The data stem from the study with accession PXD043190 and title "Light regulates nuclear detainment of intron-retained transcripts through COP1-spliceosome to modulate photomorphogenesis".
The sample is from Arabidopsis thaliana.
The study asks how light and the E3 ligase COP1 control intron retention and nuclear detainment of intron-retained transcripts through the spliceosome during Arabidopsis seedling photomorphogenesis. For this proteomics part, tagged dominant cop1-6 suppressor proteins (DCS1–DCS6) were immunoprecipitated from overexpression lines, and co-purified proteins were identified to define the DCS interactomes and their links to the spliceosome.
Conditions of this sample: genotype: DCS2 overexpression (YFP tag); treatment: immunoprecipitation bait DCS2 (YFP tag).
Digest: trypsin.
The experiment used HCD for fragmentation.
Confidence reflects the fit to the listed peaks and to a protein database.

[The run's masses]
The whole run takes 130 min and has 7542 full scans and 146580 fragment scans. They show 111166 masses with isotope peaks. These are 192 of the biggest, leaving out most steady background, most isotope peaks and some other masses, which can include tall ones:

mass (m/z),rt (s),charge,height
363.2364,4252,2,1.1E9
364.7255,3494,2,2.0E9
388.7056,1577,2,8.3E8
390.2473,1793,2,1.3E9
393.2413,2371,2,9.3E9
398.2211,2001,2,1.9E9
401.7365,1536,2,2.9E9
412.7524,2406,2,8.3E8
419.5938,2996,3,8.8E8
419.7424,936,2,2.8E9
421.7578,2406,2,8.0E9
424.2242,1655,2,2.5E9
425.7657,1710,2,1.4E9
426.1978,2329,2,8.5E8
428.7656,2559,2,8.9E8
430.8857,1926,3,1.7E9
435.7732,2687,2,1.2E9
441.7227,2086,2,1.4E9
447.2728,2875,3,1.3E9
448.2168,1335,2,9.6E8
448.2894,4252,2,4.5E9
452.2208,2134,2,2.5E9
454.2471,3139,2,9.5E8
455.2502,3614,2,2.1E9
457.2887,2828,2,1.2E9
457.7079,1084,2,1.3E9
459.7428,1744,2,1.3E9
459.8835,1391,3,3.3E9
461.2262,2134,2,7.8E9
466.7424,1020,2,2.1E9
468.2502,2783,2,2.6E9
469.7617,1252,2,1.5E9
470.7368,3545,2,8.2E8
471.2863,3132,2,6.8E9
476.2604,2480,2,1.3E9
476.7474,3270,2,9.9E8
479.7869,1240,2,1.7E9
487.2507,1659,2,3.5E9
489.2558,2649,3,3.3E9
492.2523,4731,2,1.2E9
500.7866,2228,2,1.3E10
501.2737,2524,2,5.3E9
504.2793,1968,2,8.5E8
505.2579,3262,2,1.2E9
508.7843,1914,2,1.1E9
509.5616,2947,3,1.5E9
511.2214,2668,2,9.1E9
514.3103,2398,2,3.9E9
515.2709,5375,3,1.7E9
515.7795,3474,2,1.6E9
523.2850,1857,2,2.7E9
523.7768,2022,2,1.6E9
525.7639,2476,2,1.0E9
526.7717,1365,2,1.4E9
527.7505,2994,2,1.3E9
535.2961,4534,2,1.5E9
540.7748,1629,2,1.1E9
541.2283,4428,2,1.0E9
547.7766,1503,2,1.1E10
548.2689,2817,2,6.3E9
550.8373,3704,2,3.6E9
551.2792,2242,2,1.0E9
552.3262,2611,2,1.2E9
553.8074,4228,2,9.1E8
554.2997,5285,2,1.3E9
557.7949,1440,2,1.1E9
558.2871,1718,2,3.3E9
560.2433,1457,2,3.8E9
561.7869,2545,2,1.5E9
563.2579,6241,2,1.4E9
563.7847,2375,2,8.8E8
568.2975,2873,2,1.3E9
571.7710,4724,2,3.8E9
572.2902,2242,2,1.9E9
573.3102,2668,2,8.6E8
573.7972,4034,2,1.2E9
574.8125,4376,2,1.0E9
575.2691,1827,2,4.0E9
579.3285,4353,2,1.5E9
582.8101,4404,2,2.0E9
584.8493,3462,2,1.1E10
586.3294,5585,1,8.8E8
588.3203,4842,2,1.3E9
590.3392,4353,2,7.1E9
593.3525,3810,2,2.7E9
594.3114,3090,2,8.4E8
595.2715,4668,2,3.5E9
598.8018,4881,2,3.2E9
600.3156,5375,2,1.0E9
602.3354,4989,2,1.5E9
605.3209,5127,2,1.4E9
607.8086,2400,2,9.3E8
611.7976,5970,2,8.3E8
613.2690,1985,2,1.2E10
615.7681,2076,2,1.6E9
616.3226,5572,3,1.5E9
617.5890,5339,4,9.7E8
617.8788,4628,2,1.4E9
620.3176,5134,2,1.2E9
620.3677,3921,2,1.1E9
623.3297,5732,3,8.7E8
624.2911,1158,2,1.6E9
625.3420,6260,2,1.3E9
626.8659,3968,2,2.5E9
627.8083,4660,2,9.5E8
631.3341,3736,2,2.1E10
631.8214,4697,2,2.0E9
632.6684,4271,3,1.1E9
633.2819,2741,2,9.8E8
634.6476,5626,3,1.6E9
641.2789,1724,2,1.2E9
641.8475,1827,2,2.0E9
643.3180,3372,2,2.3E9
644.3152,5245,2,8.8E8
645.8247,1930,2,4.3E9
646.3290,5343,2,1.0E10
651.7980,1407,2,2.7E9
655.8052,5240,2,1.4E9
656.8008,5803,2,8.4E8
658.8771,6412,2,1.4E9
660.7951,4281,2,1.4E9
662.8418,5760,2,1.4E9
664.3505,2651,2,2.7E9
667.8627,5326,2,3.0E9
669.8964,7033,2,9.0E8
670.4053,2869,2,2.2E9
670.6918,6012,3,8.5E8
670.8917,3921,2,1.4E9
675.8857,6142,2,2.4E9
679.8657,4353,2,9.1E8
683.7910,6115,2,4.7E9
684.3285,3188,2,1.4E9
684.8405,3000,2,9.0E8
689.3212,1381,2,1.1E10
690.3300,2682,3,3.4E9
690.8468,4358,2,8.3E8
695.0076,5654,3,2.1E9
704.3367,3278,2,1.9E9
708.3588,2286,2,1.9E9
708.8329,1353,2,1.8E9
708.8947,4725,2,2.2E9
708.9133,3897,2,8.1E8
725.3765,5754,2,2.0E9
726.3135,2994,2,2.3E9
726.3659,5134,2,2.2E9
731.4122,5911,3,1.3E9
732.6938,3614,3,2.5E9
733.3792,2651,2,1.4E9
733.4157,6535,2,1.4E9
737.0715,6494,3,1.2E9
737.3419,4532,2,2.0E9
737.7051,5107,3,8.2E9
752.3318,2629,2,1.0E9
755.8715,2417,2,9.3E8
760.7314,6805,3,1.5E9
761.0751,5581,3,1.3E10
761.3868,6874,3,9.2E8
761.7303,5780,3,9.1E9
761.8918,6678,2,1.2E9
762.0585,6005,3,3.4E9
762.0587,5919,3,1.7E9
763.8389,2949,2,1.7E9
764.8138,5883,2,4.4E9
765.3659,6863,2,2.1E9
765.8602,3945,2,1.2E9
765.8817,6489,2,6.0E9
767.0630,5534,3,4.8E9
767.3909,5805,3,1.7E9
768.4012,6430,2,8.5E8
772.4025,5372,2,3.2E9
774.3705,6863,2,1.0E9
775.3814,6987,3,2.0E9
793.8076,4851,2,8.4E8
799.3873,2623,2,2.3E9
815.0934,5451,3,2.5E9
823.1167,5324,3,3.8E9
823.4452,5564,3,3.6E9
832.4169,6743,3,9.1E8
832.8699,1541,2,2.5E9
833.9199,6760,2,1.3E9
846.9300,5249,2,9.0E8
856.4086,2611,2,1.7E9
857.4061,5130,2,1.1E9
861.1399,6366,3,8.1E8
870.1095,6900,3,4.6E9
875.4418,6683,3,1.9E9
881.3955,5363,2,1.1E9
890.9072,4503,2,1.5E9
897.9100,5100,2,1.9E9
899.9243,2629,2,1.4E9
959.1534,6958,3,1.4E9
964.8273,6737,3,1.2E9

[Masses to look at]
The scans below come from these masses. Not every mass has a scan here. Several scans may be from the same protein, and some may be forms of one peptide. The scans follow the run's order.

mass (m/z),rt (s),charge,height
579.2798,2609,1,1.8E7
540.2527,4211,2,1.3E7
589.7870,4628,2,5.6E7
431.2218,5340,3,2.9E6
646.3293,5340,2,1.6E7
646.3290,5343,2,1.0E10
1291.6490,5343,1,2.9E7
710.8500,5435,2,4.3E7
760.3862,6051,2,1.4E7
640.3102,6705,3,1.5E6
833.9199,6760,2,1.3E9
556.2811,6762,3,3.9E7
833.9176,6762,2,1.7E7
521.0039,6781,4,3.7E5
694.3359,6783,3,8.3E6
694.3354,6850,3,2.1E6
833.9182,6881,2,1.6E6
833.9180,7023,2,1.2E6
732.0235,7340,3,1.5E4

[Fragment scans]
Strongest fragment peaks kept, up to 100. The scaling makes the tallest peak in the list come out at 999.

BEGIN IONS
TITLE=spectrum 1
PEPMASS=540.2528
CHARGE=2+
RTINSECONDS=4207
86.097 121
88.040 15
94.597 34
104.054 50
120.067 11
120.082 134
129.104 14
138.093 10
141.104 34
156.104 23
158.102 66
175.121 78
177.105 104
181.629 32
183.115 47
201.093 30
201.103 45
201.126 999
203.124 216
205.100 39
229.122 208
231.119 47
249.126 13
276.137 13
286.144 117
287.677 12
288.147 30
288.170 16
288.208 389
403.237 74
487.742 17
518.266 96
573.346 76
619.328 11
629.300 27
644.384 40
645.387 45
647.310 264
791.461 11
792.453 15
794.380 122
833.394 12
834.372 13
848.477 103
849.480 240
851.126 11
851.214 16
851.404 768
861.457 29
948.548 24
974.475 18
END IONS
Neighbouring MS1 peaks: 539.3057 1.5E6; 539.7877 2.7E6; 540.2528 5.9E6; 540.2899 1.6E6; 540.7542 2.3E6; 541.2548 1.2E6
Candidates:
- DLGFEDDIR: secure
Fragment assignments:
  175.121 y_1
  288.208 y_2
  403.237 y_3
  518.266 y_4
  647.310 y_5
  794.380 y_6
  851.404 y_7
  229.122 b_2
  286.144 b_3
  629.300 y_5-H2O
  833.394 y_7-H2O
  834.372 y_7-NH3
  88.040 a_1
  201.126 a_2
  177.105 int(GF-CO)
  205.100 int(GF)
  86.097 Imm-L/I
  120.082 Imm-F

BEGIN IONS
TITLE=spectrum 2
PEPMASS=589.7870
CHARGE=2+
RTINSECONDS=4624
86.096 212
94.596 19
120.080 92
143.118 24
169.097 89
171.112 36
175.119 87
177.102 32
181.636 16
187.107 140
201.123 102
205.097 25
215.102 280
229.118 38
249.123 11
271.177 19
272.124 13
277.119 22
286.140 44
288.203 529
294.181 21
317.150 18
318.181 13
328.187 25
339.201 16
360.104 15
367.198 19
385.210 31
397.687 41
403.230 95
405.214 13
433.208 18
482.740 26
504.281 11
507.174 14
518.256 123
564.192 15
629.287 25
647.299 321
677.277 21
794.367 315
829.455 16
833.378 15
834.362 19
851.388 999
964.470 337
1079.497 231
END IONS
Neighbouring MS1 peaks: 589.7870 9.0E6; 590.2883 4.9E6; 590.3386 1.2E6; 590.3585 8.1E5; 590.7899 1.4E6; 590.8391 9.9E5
Compared with scan 1, the neutral mass is about 99.07 Da heavier. Recurring here: that scan's y_1, y_2, y_3, y_4, y_5, y_6 and y_7. Shifted by that mass: scan 1's b_2 to 328.187 (b_3 here), b_3 to 385.210 (b_4 here).
Candidates:
- VDLGFEDDIR: secure
Fragment assignments:
  175.119 y_1
  288.203 y_2
  403.230 y_3
  518.256 y_4
  647.299 y_5
  794.367 y_6
  397.687 y_6 2+
  851.388 y_7
  964.470 y_8
  482.740 y_8 2+
  1079.497 y_9
  215.102 b_2
  328.187 b_3
  385.210 b_4
  271.177 y_2-NH3
  629.287 y_5-H2O
  833.378 y_7-H2O
  834.362 y_7-NH3
  367.198 b_4-H2O
  187.107 a_2
  143.118 int(LG-CO)
  171.112 int(LG)
  177.102 int(GF-CO)
  201.123 int(DL-CO)
  205.097 int(GF)
  229.118 int(DL)
  249.123 int(FE-CO)
  277.119 int(FE)
  286.140 int(DLG)
  318.181 int(LGF)
  360.104 int(EDD)
  433.208 int(DLGF)
  507.174 int(FEDD)
  86.096 Imm-L/I
  120.080 Imm-F

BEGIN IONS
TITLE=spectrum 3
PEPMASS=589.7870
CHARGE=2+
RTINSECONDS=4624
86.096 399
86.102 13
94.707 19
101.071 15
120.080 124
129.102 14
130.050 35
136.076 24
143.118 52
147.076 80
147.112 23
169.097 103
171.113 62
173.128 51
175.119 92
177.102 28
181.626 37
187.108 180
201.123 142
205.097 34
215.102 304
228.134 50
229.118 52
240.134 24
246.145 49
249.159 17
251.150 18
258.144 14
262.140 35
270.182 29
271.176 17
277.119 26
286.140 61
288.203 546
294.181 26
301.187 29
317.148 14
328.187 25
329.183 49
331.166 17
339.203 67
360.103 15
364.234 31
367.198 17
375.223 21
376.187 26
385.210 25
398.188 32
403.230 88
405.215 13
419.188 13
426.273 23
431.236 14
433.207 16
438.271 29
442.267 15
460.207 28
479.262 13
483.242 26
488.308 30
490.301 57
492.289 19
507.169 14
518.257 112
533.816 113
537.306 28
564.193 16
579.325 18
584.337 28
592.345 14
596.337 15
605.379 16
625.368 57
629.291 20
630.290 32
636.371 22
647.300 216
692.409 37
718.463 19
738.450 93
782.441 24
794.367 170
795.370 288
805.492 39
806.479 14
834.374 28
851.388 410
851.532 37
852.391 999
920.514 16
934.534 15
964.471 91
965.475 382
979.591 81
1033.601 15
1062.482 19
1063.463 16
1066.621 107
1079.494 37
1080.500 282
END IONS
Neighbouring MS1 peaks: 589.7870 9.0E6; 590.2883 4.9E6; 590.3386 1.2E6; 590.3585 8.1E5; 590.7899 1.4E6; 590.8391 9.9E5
The same precursor as scan 2 and at about the same time. Recurring here: scan 2's y_2, y_3, y_4, y_5, y_6, y_7, y_8 and y_9.
Candidates:
- VDLGFEDDIR: secure
Fragment assignments:
  175.119 y_1
  288.203 y_2
  403.230 y_3
  518.257 y_4
  647.300 y_5
  794.367 y_6
  851.388 y_7
  964.471 y_8
  1079.494 y_9
  215.102 b_2
  328.187 b_3
  385.210 b_4
  271.176 y_2-NH3
  629.291 y_5-H2O
  1062.482 y_9-NH3
  367.198 b_4-H2O
  187.108 a_2
  286.140 int(DLG)
  360.103 int(EDD)
  433.207 int(DLGF)
  507.169 int(FEDD)
  86.096 Imm-L/I
  120.080 Imm-F

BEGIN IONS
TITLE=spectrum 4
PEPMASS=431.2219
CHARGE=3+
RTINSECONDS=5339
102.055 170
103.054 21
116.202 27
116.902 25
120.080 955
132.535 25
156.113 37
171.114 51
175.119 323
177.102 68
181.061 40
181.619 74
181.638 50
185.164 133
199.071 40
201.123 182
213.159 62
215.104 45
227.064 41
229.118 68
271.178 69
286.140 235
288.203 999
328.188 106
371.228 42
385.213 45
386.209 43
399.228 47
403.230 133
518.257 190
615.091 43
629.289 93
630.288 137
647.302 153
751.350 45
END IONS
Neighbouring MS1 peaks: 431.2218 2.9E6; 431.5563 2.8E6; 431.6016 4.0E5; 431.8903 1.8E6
Relative to scan 2, the neutral mass is about 113.08 Da heavier. Recurring here: that scan's y_1, y_2, y_3, y_4 and y_5. Shifted by that mass: scan 2's b_2 to 328.188 (b_3 here).
Candidates:
- LVDLGFEDDIR: secure
Fragment assignments:
  175.119 y_1
  288.203 y_2
  403.230 y_3
  518.257 y_4
  647.302 y_5
  213.159 b_2
  328.188 b_3
  271.178 y_2-NH3
  629.289 y_5-H2O
  185.164 a_2
  171.114 int(LG)
  201.123 int(DL-CO)
  215.104 int(VD)
  229.118 int(DL)
  286.140 int(DLG)
  102.055 Imm-E
  120.080 Imm-F

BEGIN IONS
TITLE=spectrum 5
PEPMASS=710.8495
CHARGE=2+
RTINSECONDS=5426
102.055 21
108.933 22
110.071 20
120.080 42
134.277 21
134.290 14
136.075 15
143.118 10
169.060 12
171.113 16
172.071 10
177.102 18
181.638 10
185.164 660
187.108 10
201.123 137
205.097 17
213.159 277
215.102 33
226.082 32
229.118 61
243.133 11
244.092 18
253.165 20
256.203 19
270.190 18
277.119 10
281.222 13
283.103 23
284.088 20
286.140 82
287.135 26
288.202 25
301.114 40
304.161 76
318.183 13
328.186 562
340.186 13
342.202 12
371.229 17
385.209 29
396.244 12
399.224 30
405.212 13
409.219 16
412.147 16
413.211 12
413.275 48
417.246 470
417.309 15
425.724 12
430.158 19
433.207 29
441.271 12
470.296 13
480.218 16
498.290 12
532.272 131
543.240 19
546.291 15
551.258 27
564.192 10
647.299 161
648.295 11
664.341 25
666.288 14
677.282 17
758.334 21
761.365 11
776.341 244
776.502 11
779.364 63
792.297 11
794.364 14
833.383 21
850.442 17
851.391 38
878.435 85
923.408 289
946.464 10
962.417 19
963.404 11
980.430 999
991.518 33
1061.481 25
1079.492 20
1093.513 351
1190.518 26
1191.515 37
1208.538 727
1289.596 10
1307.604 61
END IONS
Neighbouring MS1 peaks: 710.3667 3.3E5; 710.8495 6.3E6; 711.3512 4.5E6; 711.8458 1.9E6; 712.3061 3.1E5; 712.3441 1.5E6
Relative to scan 4, the neutral mass is about 129.04 Da heavier. Shared peaks include scan 4's b_2 and b_3. Shifted by that mass: scan 4's y_1 to 304.161 (y_2 here), y_2 to 417.246 (y_3 here), y_3 to 532.272 (y_4 here), y_4 to 647.299 (y_5 here), y_5 to 776.341 (y_6 here).
Candidates:
- LVDLGFEDDIRE: secure
Fragment assignments:
  304.161 y_2
  417.246 y_3
  532.272 y_4
  647.299 y_5
  776.341 y_6
  923.408 y_7
  980.430 y_8
  1093.513 y_9
  1208.538 y_10
  1307.604 y_11
  213.159 b_2
  328.186 b_3
  441.271 b_4
  498.290 b_5
  287.135 y_2-NH3
  758.334 y_6-H2O
  962.417 y_8-H2O
  963.404 y_8-NH3
  1191.515 y_10-NH3
  1289.596 y_11-H2O
  185.164 a_2
  413.275 a_4
  470.296 a_5
  143.118 int(LG-CO)
  171.113 int(LG)
  177.102 int(GF-CO)
  187.108 int(VD-CO)
  201.123 int(DL-CO)
  205.097 int(GF)
  215.102 int(VD)
  229.118 int(DL)
  270.190 int(IR)
  277.119 int(FE)
  286.140 int(DLG)
  318.183 int(LGF)
  385.209 int(VDLG)
  433.207 int(DLGF)
  102.055 Imm-E
  120.080 Imm-F

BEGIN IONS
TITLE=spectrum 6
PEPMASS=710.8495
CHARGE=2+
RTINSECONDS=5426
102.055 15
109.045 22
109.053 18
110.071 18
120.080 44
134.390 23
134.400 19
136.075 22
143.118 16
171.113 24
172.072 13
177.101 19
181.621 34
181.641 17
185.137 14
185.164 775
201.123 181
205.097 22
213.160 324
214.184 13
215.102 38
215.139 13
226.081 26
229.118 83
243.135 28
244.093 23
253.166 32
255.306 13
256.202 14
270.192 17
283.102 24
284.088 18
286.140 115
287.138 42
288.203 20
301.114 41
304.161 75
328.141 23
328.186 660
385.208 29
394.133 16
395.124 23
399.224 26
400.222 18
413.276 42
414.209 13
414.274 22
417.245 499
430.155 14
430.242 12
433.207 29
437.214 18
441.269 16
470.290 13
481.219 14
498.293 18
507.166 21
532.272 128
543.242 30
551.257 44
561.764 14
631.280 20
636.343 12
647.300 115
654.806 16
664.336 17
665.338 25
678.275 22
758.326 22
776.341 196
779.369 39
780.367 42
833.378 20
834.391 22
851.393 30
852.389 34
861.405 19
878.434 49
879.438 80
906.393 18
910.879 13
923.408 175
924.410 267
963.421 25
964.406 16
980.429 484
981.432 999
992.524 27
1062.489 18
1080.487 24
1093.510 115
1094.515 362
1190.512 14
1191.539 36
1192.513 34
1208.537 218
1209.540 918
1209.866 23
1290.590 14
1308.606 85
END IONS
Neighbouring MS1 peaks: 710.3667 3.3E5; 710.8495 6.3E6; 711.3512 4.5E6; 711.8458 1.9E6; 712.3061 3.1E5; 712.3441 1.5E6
Same precursor as scan 5 and at about the same time. Shared peaks include that scan's y_3, y_4, y_5, y_6, y_7, y_8, y_9 and y_10.
Candidates:
- LVDLGFEDDIRE: secure
Fragment assignments:
  304.161 y_2
  417.245 y_3
  532.272 y_4
  647.300 y_5
  776.341 y_6
  923.408 y_7
  980.429 y_8
  1093.510 y_9
  1208.537 y_10
  213.160 b_2
  328.186 b_3
  441.269 b_4
  498.293 b_5
  287.138 y_2-NH3
  400.222 y_3-NH3
  758.326 y_6-H2O
  906.393 y_7-NH3
  1290.590 y_11-NH3
  185.164 a_2
  413.276 a_4
  143.118 int(LG-CO)
  171.113 int(LG)
  177.101 int(GF-CO)
  201.123 int(DL-CO)
  205.097 int(GF)
  215.102 int(VD)
  229.118 int(DL)
  270.192 int(IR)
  286.140 int(DLG)
  385.208 int(VDLG)
  433.207 int(DLGF)
  102.055 Imm-E
  120.080 Imm-F

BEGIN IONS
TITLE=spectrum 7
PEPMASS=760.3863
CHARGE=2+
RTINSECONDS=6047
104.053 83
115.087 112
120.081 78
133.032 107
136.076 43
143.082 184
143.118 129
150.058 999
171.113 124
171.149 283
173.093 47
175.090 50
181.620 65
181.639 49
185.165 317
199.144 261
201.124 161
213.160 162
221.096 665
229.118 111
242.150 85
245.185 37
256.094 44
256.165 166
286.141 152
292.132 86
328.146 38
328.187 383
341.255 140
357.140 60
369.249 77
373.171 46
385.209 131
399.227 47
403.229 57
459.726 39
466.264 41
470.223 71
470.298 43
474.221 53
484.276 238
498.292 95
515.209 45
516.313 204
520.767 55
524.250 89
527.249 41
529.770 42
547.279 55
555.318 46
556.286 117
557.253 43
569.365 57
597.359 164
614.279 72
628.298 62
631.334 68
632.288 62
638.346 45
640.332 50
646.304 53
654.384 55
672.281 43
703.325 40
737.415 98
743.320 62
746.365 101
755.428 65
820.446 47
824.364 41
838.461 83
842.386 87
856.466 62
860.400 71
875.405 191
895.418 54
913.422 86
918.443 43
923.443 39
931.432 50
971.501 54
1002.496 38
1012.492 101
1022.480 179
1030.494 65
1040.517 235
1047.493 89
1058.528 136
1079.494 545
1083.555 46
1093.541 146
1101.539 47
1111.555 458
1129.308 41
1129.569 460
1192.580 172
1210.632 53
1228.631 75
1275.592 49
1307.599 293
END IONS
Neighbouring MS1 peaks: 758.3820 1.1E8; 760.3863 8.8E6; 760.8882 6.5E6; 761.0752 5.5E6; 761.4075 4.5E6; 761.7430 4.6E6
Relative to scan 5, this peptide measures about 99.07 Da heavier. The peaks in common include scan 5's b_2, b_3 and b_5. Moved by the same mass: that scan's y_2 to 403.229 (y_3 here), y_3 to 516.313 (y_4 here), y_4 to 631.334 (y_5 here), y_5 to 746.365 (y_6 here), y_6 to 875.405 (y_7 here).
Candidates:
- LVDLGFEDDIREV: secure
Fragment assignments:
  403.229 y_3
  516.313 y_4
  631.334 y_5
  746.365 y_6
  875.405 y_7
  1022.480 y_8
  1079.494 y_9
  1192.580 y_10
  1307.599 y_11
  213.160 b_2
  328.187 b_3
  498.292 b_5
  229.118 y_2-H2O
  185.165 a_2
  470.298 a_5
  286.141 int(DLG)
  385.209 int(VDLG)
  120.081 Imm-F

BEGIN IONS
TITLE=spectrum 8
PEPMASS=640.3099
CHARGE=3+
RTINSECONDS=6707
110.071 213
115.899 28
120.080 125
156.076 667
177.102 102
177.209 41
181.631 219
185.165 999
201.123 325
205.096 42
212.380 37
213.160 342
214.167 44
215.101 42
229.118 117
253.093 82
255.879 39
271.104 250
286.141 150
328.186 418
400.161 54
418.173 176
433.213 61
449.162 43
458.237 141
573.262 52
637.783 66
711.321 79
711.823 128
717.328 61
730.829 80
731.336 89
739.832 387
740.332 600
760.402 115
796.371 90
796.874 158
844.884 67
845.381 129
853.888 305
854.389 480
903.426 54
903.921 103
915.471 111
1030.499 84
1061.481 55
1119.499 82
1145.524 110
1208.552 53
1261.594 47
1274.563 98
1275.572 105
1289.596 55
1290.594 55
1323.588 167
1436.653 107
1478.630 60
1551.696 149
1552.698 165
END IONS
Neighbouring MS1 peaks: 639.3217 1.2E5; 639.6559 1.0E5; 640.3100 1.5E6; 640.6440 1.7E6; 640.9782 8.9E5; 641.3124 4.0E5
Relative to scan 7, the neutral mass is about 399.15 Da heavier. Recurring here: that scan's b_2 and b_3. Moved by the same mass: that scan's y_4 to 915.471 (y_7 here), y_5 to 1030.499 (y_8 here), y_6 to 1145.524 (y_9 here), y_7 to 1274.563 (y_10 here).
Candidates:
- LVDLGFEDDIREVFDH: secure
Fragment assignments:
  156.076 y_1
  271.104 y_2
  418.173 y_3
  915.471 y_7
  458.237 y_7 2+
  1030.499 y_8
  1145.524 y_9
  573.262 y_9 2+
  1274.563 y_10
  637.783 y_10 2+
  711.321 y_11 2+
  739.832 y_12 2+
  796.371 y_13 2+
  853.888 y_14 2+
  903.426 y_15 2+
  213.160 b_2
  328.186 b_3
  253.093 y_2-H2O
  400.161 y_3-H2O
  730.829 y_12-H2O 2+
  844.884 y_14-H2O 2+
  845.381 y_14-NH3 2+
  185.165 a_2
  177.102 int(GF-CO)
  201.123 int(DL-CO)
  205.096 int(GF)
  215.101 int(VD)
  229.118 int(DL)
  286.141 int(DLG)
  110.071 Imm-H
  120.080 Imm-F
  711.823 y_11 2+ isotope
  731.336 y_12-H2O 2+ isotope
  740.332 y_12 2+ isotope
  796.874 y_13 2+ isotope
  854.389 y_14 2+ isotope
  903.921 y_15 2+ isotope
  1275.572 y_10 isotope

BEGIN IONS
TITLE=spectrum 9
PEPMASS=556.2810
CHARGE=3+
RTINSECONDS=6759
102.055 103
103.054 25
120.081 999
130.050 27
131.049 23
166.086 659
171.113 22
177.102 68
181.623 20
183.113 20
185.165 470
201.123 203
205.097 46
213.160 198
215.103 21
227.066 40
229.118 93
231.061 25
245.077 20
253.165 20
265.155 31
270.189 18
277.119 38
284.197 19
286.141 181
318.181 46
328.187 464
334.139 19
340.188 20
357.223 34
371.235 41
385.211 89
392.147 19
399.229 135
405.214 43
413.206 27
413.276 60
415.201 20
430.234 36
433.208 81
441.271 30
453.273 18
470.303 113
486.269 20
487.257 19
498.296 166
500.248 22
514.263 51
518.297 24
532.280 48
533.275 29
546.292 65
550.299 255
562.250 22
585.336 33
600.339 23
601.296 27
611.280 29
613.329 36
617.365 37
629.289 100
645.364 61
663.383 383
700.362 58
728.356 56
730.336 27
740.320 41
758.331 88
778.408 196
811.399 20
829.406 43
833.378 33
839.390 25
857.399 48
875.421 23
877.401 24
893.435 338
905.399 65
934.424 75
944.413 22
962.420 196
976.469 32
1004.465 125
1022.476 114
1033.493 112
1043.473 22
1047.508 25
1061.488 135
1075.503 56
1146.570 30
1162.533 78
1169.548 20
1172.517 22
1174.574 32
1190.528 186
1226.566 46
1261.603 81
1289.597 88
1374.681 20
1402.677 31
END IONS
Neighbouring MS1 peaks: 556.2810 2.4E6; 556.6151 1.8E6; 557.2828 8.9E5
Against scan 7, this peptide measures about 147.06 Da heavier. Shared peaks include scan 7's b_2, b_3 and b_5. Shifted by that mass: scan 7's y_3 to 550.299 (y_4 here), y_4 to 663.383 (y_5 here), y_5 to 778.408 (y_6 here), y_6 to 893.435 (y_7 here), y_7 to 1022.476 (y_8 here).
Candidates:
- LVDLGFEDDIREVF: secure
Fragment assignments:
  166.086 y_1
  265.155 y_2
  550.299 y_4
  663.383 y_5
  778.408 y_6
  893.435 y_7
  1022.476 y_8
  1169.548 y_9
  1226.566 y_10
  213.160 b_2
  328.187 b_3
  441.271 b_4
  498.296 b_5
  645.364 b_6
  1004.465 b_9
  1402.677 b_12
  533.275 y_4-NH3
  875.421 y_7-H2O
  185.165 a_2
  413.276 a_4
  617.365 a_6
  1374.681 a_12
  171.113 int(LG)
  177.102 int(GF-CO)
  201.123 int(DL-CO)
  205.097 int(GF)
  215.103 int(VD)
  227.066 int(ED-H2O)
  229.118 int(DL)
  231.061 int(DD)
  245.077 int(ED)
  277.119 int(FE)
  286.141 int(DLG)
  318.181 int(LGF)
  334.139 int(GFE)
  385.211 int(VDLG)
  392.147 int(FED)
  433.208 int(DLGF)
  500.248 int(DDIR)
  514.263 int(DIRE)
  102.055 Imm-E
  120.081 Imm-F

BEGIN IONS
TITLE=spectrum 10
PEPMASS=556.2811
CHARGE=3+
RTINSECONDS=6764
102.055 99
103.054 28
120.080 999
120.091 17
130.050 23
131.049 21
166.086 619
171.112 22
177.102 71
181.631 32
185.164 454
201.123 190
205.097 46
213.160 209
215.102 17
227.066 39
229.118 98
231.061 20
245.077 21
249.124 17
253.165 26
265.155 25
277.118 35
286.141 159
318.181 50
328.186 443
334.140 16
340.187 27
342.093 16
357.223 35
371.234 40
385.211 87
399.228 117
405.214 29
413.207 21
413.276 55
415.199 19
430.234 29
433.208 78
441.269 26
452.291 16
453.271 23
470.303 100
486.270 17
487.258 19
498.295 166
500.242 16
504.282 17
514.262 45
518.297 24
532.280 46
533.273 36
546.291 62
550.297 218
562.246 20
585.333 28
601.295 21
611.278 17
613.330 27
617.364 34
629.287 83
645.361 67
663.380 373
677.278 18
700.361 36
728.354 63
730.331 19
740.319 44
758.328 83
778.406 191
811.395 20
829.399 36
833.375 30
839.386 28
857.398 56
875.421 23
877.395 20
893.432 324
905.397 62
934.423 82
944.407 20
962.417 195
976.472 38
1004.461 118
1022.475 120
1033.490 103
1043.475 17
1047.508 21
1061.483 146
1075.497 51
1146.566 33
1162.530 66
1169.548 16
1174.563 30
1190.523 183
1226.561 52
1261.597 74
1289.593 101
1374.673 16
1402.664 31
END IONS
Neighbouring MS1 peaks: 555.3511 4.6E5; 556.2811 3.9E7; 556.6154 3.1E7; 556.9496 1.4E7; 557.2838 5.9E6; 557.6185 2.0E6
The same precursor as scan 9 and at about the same time. The peaks in common include scan 9's y_2, y_4, y_5, y_6, y_7, y_8, y_9 and y_10.
Candidates:
- LVDLGFEDDIREVF: secure
Fragment assignments:
  166.086 y_1
  265.155 y_2
  550.297 y_4
  663.380 y_5
  778.406 y_6
  893.432 y_7
  1022.475 y_8
  1169.548 y_9
  1226.561 y_10
  213.160 b_2
  328.186 b_3
  441.269 b_4
  498.295 b_5
  645.361 b_6
  1004.461 b_9
  1402.664 b_12
  532.280 y_4-H2O
  533.273 y_4-NH3
  875.421 y_7-H2O
  185.164 a_2
  413.276 a_4
  617.364 a_6
  171.112 int(LG)
  177.102 int(GF-CO)
  201.123 int(DL-CO)
  205.097 int(GF)
  215.102 int(VD)
  227.066 int(ED-H2O)
  229.118 int(DL)
  231.061 int(DD)
  245.077 int(ED)
  249.124 int(FE-CO)
  277.118 int(FE)
  286.141 int(DLG)
  318.181 int(LGF)
  334.140 int(GFE)
  433.208 int(DLGF)
  500.242 int(DDIR)
  514.262 int(DIRE)
  102.055 Imm-E
  120.080 Imm-F

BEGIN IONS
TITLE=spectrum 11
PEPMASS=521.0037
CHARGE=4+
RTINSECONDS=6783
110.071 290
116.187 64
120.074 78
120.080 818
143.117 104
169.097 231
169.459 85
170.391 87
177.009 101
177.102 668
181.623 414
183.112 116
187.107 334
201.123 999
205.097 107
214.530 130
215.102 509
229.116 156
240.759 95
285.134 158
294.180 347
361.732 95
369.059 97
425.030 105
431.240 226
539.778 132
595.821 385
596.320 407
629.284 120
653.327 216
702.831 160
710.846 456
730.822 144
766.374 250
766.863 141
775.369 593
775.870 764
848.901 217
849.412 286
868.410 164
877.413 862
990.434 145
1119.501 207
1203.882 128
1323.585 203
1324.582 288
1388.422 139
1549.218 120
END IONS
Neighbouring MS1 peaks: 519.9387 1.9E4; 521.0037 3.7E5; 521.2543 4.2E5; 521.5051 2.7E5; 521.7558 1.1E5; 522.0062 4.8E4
Candidates:
- VDLGFEDDIREVFDHFK: secure
Fragment assignments:
  294.180 y_2
  431.240 y_3
  595.821 y_9 2+
  653.327 y_10 2+
  710.846 y_11 2+
  775.369 y_12 2+
  848.901 y_13 2+
  877.413 y_14 2+
  215.102 b_2
  868.410 y_14-H2O 2+
  187.107 a_2
  177.102 int(GF-CO)
  201.123 int(DL-CO)
  205.097 int(GF)
  229.116 int(DL)
  285.134 int(HF)
  110.071 Imm-H
  120.080 Imm-F
  596.320 y_9 2+ isotope
  775.870 y_12 2+ isotope

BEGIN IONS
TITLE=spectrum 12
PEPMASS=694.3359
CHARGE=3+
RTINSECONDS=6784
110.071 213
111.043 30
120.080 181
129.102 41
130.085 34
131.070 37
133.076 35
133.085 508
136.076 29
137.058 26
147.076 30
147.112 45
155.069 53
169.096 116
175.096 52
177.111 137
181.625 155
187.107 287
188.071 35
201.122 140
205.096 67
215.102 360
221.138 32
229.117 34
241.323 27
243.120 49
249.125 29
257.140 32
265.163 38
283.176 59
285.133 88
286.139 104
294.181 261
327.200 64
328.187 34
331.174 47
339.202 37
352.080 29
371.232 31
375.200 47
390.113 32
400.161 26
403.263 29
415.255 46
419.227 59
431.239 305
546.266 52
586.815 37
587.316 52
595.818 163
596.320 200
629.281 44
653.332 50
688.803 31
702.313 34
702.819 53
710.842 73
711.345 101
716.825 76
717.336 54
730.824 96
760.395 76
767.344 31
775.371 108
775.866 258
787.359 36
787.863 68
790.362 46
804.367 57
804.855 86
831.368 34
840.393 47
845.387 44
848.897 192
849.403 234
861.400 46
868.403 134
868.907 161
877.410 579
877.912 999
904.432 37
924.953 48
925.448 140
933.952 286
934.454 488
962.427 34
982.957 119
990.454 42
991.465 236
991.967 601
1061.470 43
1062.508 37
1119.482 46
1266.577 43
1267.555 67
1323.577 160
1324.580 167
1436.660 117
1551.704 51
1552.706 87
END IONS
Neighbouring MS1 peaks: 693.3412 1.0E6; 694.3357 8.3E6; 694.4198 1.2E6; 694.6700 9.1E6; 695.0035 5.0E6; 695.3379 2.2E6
Same neutral mass as scan 11, at another charge and at about the same time. Shared peaks include scan 11's y_2, y_3, y_9 2+, y_10 2+, y_11 2+, y_12 2+, y_13 2+ and y_14 2+.
Candidates:
- VDLGFEDDIREVFDHFK: secure
Fragment assignments:
  147.112 y_1
  294.181 y_2
  431.239 y_3
  546.266 y_4
  595.818 y_9 2+
  653.332 y_10 2+
  710.842 y_11 2+
  775.371 y_12 2+
  848.897 y_13 2+
  877.410 y_14 2+
  933.952 y_15 2+
  991.465 y_16 2+
  215.102 b_2
  328.187 b_3
  129.102 y_1-H2O
  130.085 y_1-NH3
  586.815 y_9-H2O 2+
  840.393 y_13-NH3 2+
  868.403 y_14-H2O 2+
  924.953 y_15-H2O 2+
  982.957 y_16-NH3 2+
  187.107 a_2
  286.139 int(DLG)
  400.161 int(FDH)
  110.071 Imm-H
  120.080 Imm-F
  587.316 y_9-H2O 2+ isotope
  596.320 y_9 2+ isotope
  711.345 y_11 2+ isotope
  849.403 y_13 2+ isotope
  868.907 y_14-H2O 2+ isotope
  877.912 y_14 2+ isotope
  934.454 y_15 2+ isotope

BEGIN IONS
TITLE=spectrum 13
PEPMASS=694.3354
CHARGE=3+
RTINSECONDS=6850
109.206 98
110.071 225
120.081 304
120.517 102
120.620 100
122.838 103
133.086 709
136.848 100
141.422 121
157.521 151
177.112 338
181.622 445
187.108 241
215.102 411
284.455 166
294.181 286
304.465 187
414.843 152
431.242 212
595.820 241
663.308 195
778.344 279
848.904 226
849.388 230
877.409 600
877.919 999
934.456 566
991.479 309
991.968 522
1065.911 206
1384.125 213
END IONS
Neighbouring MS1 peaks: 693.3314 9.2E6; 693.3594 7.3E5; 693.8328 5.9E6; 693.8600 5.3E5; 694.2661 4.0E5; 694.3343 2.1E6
The same neutral mass as scan 11, at another charge. The peaks in common include scan 11's b_2, y_2, y_3, y_9 2+, y_13 2+ and y_14 2+.
Candidates:
- VDLGFEDDIREVFDHFK: probable
Fragment assignments:
  294.181 y_2
  431.242 y_3
  595.820 y_9 2+
  848.904 y_13 2+
  877.409 y_14 2+
  991.479 y_16 2+
  215.102 b_2
  187.108 a_2
  110.071 Imm-H
  120.081 Imm-F
  877.919 y_14 2+ isotope

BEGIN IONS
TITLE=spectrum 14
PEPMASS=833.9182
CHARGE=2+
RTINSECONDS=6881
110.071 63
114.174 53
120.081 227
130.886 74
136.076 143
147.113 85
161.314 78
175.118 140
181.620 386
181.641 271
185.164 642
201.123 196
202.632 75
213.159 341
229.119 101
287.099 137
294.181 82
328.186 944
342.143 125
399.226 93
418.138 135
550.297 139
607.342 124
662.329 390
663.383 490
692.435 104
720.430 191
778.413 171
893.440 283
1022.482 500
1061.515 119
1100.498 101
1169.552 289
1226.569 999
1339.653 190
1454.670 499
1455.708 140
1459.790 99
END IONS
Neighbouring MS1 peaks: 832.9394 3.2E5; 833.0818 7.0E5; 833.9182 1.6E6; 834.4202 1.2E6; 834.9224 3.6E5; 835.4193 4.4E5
Same neutral mass as scan 10, in a different charge state, but 2 min later. The peaks in common include scan 10's b_3, y_4, y_5, y_6, y_7, y_8, y_9 and y_10.
Candidates:
- LVDLGFEDDIREVF: secure
Fragment assignments:
  550.297 y_4
  663.383 y_5
  778.413 y_6
  893.440 y_7
  1022.482 y_8
  1169.552 y_9
  1226.569 y_10
  1339.653 y_11
  1454.670 y_12
  213.159 b_2
  328.186 b_3
  185.164 a_2
  201.123 int(DL-CO)
  229.119 int(DL)
  120.081 Imm-F

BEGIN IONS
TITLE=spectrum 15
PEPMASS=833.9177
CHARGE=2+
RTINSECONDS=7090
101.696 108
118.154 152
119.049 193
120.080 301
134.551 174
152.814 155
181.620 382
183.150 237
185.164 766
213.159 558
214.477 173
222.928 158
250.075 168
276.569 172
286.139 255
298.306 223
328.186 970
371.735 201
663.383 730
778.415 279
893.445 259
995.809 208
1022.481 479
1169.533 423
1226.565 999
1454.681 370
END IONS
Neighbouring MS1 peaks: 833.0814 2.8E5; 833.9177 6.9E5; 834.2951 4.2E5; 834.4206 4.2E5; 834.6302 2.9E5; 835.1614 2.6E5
Same neutral mass as scan 9, in a different charge state, but 6 min later. Recurring here: scan 9's b_2, b_3, y_5, y_6, y_7, y_8, y_9 and y_10.
Candidates:
- LVDLGFEDDIREVF: secure
Fragment assignments:
  663.383 y_5
  778.415 y_6
  893.445 y_7
  1022.481 y_8
  1169.533 y_9
  1226.565 y_10
  1454.681 y_12
  213.159 b_2
  328.186 b_3
  185.164 a_2
  286.139 int(DLG)
  120.080 Imm-F

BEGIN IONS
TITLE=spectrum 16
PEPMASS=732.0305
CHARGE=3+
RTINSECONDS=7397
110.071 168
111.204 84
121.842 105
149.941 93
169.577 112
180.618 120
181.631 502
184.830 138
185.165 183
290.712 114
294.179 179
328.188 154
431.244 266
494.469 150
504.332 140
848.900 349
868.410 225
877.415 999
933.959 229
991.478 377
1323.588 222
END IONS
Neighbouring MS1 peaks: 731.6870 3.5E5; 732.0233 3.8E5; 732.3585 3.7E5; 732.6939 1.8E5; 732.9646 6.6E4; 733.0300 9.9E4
Compared with scan 12, this peptide measures about 113.08 Da heavier. Shared peaks include scan 12's y_2, y_3, y_13 2+, y_14 2+, y_15 2+ and y_16 2+. Moved by the same mass: scan 12's b_2 to 328.188 (b_3 here).
Candidates:
- LVDLGFEDDIREVFDHFK: probable
Fragment assignments:
  294.179 y_2
  431.244 y_3
  848.900 y_13 2+
  877.415 y_14 2+
  933.959 y_15 2+
  991.478 y_16 2+
  328.188 b_3
  868.410 y_14-H2O 2+
  185.165 a_2
  110.071 Imm-H

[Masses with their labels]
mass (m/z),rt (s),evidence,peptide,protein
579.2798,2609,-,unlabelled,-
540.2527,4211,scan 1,DLGFEDDIR,RH35 (or a close relative)
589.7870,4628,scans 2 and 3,VDLGFEDDIR,RH35 (or a close relative)
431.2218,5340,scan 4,LVDLGFEDDIR,RH35 (or a close relative)
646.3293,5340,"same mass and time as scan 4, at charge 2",LVDLGFEDDIR,RH35 (or a close relative)
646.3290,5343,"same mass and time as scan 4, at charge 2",LVDLGFEDDIR,RH35 (or a close relative)
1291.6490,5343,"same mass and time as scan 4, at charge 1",LVDLGFEDDIR,RH35 (or a close relative)
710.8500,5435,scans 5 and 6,LVDLGFEDDIRE,RH35
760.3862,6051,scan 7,LVDLGFEDDIREV,RH35
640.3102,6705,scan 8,LVDLGFEDDIREVFDH,RH35
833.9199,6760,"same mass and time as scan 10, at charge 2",LVDLGFEDDIREVF,RH35
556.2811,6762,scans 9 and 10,LVDLGFEDDIREVF,RH35
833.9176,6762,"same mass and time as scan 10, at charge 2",LVDLGFEDDIREVF,RH35
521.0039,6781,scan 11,VDLGFEDDIREVFDHFK,RH35
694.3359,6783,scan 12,VDLGFEDDIREVFDHFK,RH35
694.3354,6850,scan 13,VDLGFEDDIREVFDHFK,RH35
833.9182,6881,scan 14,LVDLGFEDDIREVF,RH35
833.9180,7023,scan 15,LVDLGFEDDIREVF,RH35
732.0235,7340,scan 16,LVDLGFEDDIREVFDHFK,RH35

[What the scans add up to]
- Scans 1, 2, 3, 4, 5, 6, 7, 8, 9, 10, 11, 12, 13, 14, 15 and 16: 9 peptides of DEAD-box ATP-dependent RNA helicase 35 (RH35, Q9LU46). These scans cover residues 314-331 of its 591 residues. 3 of the peptides could also come from a close relative.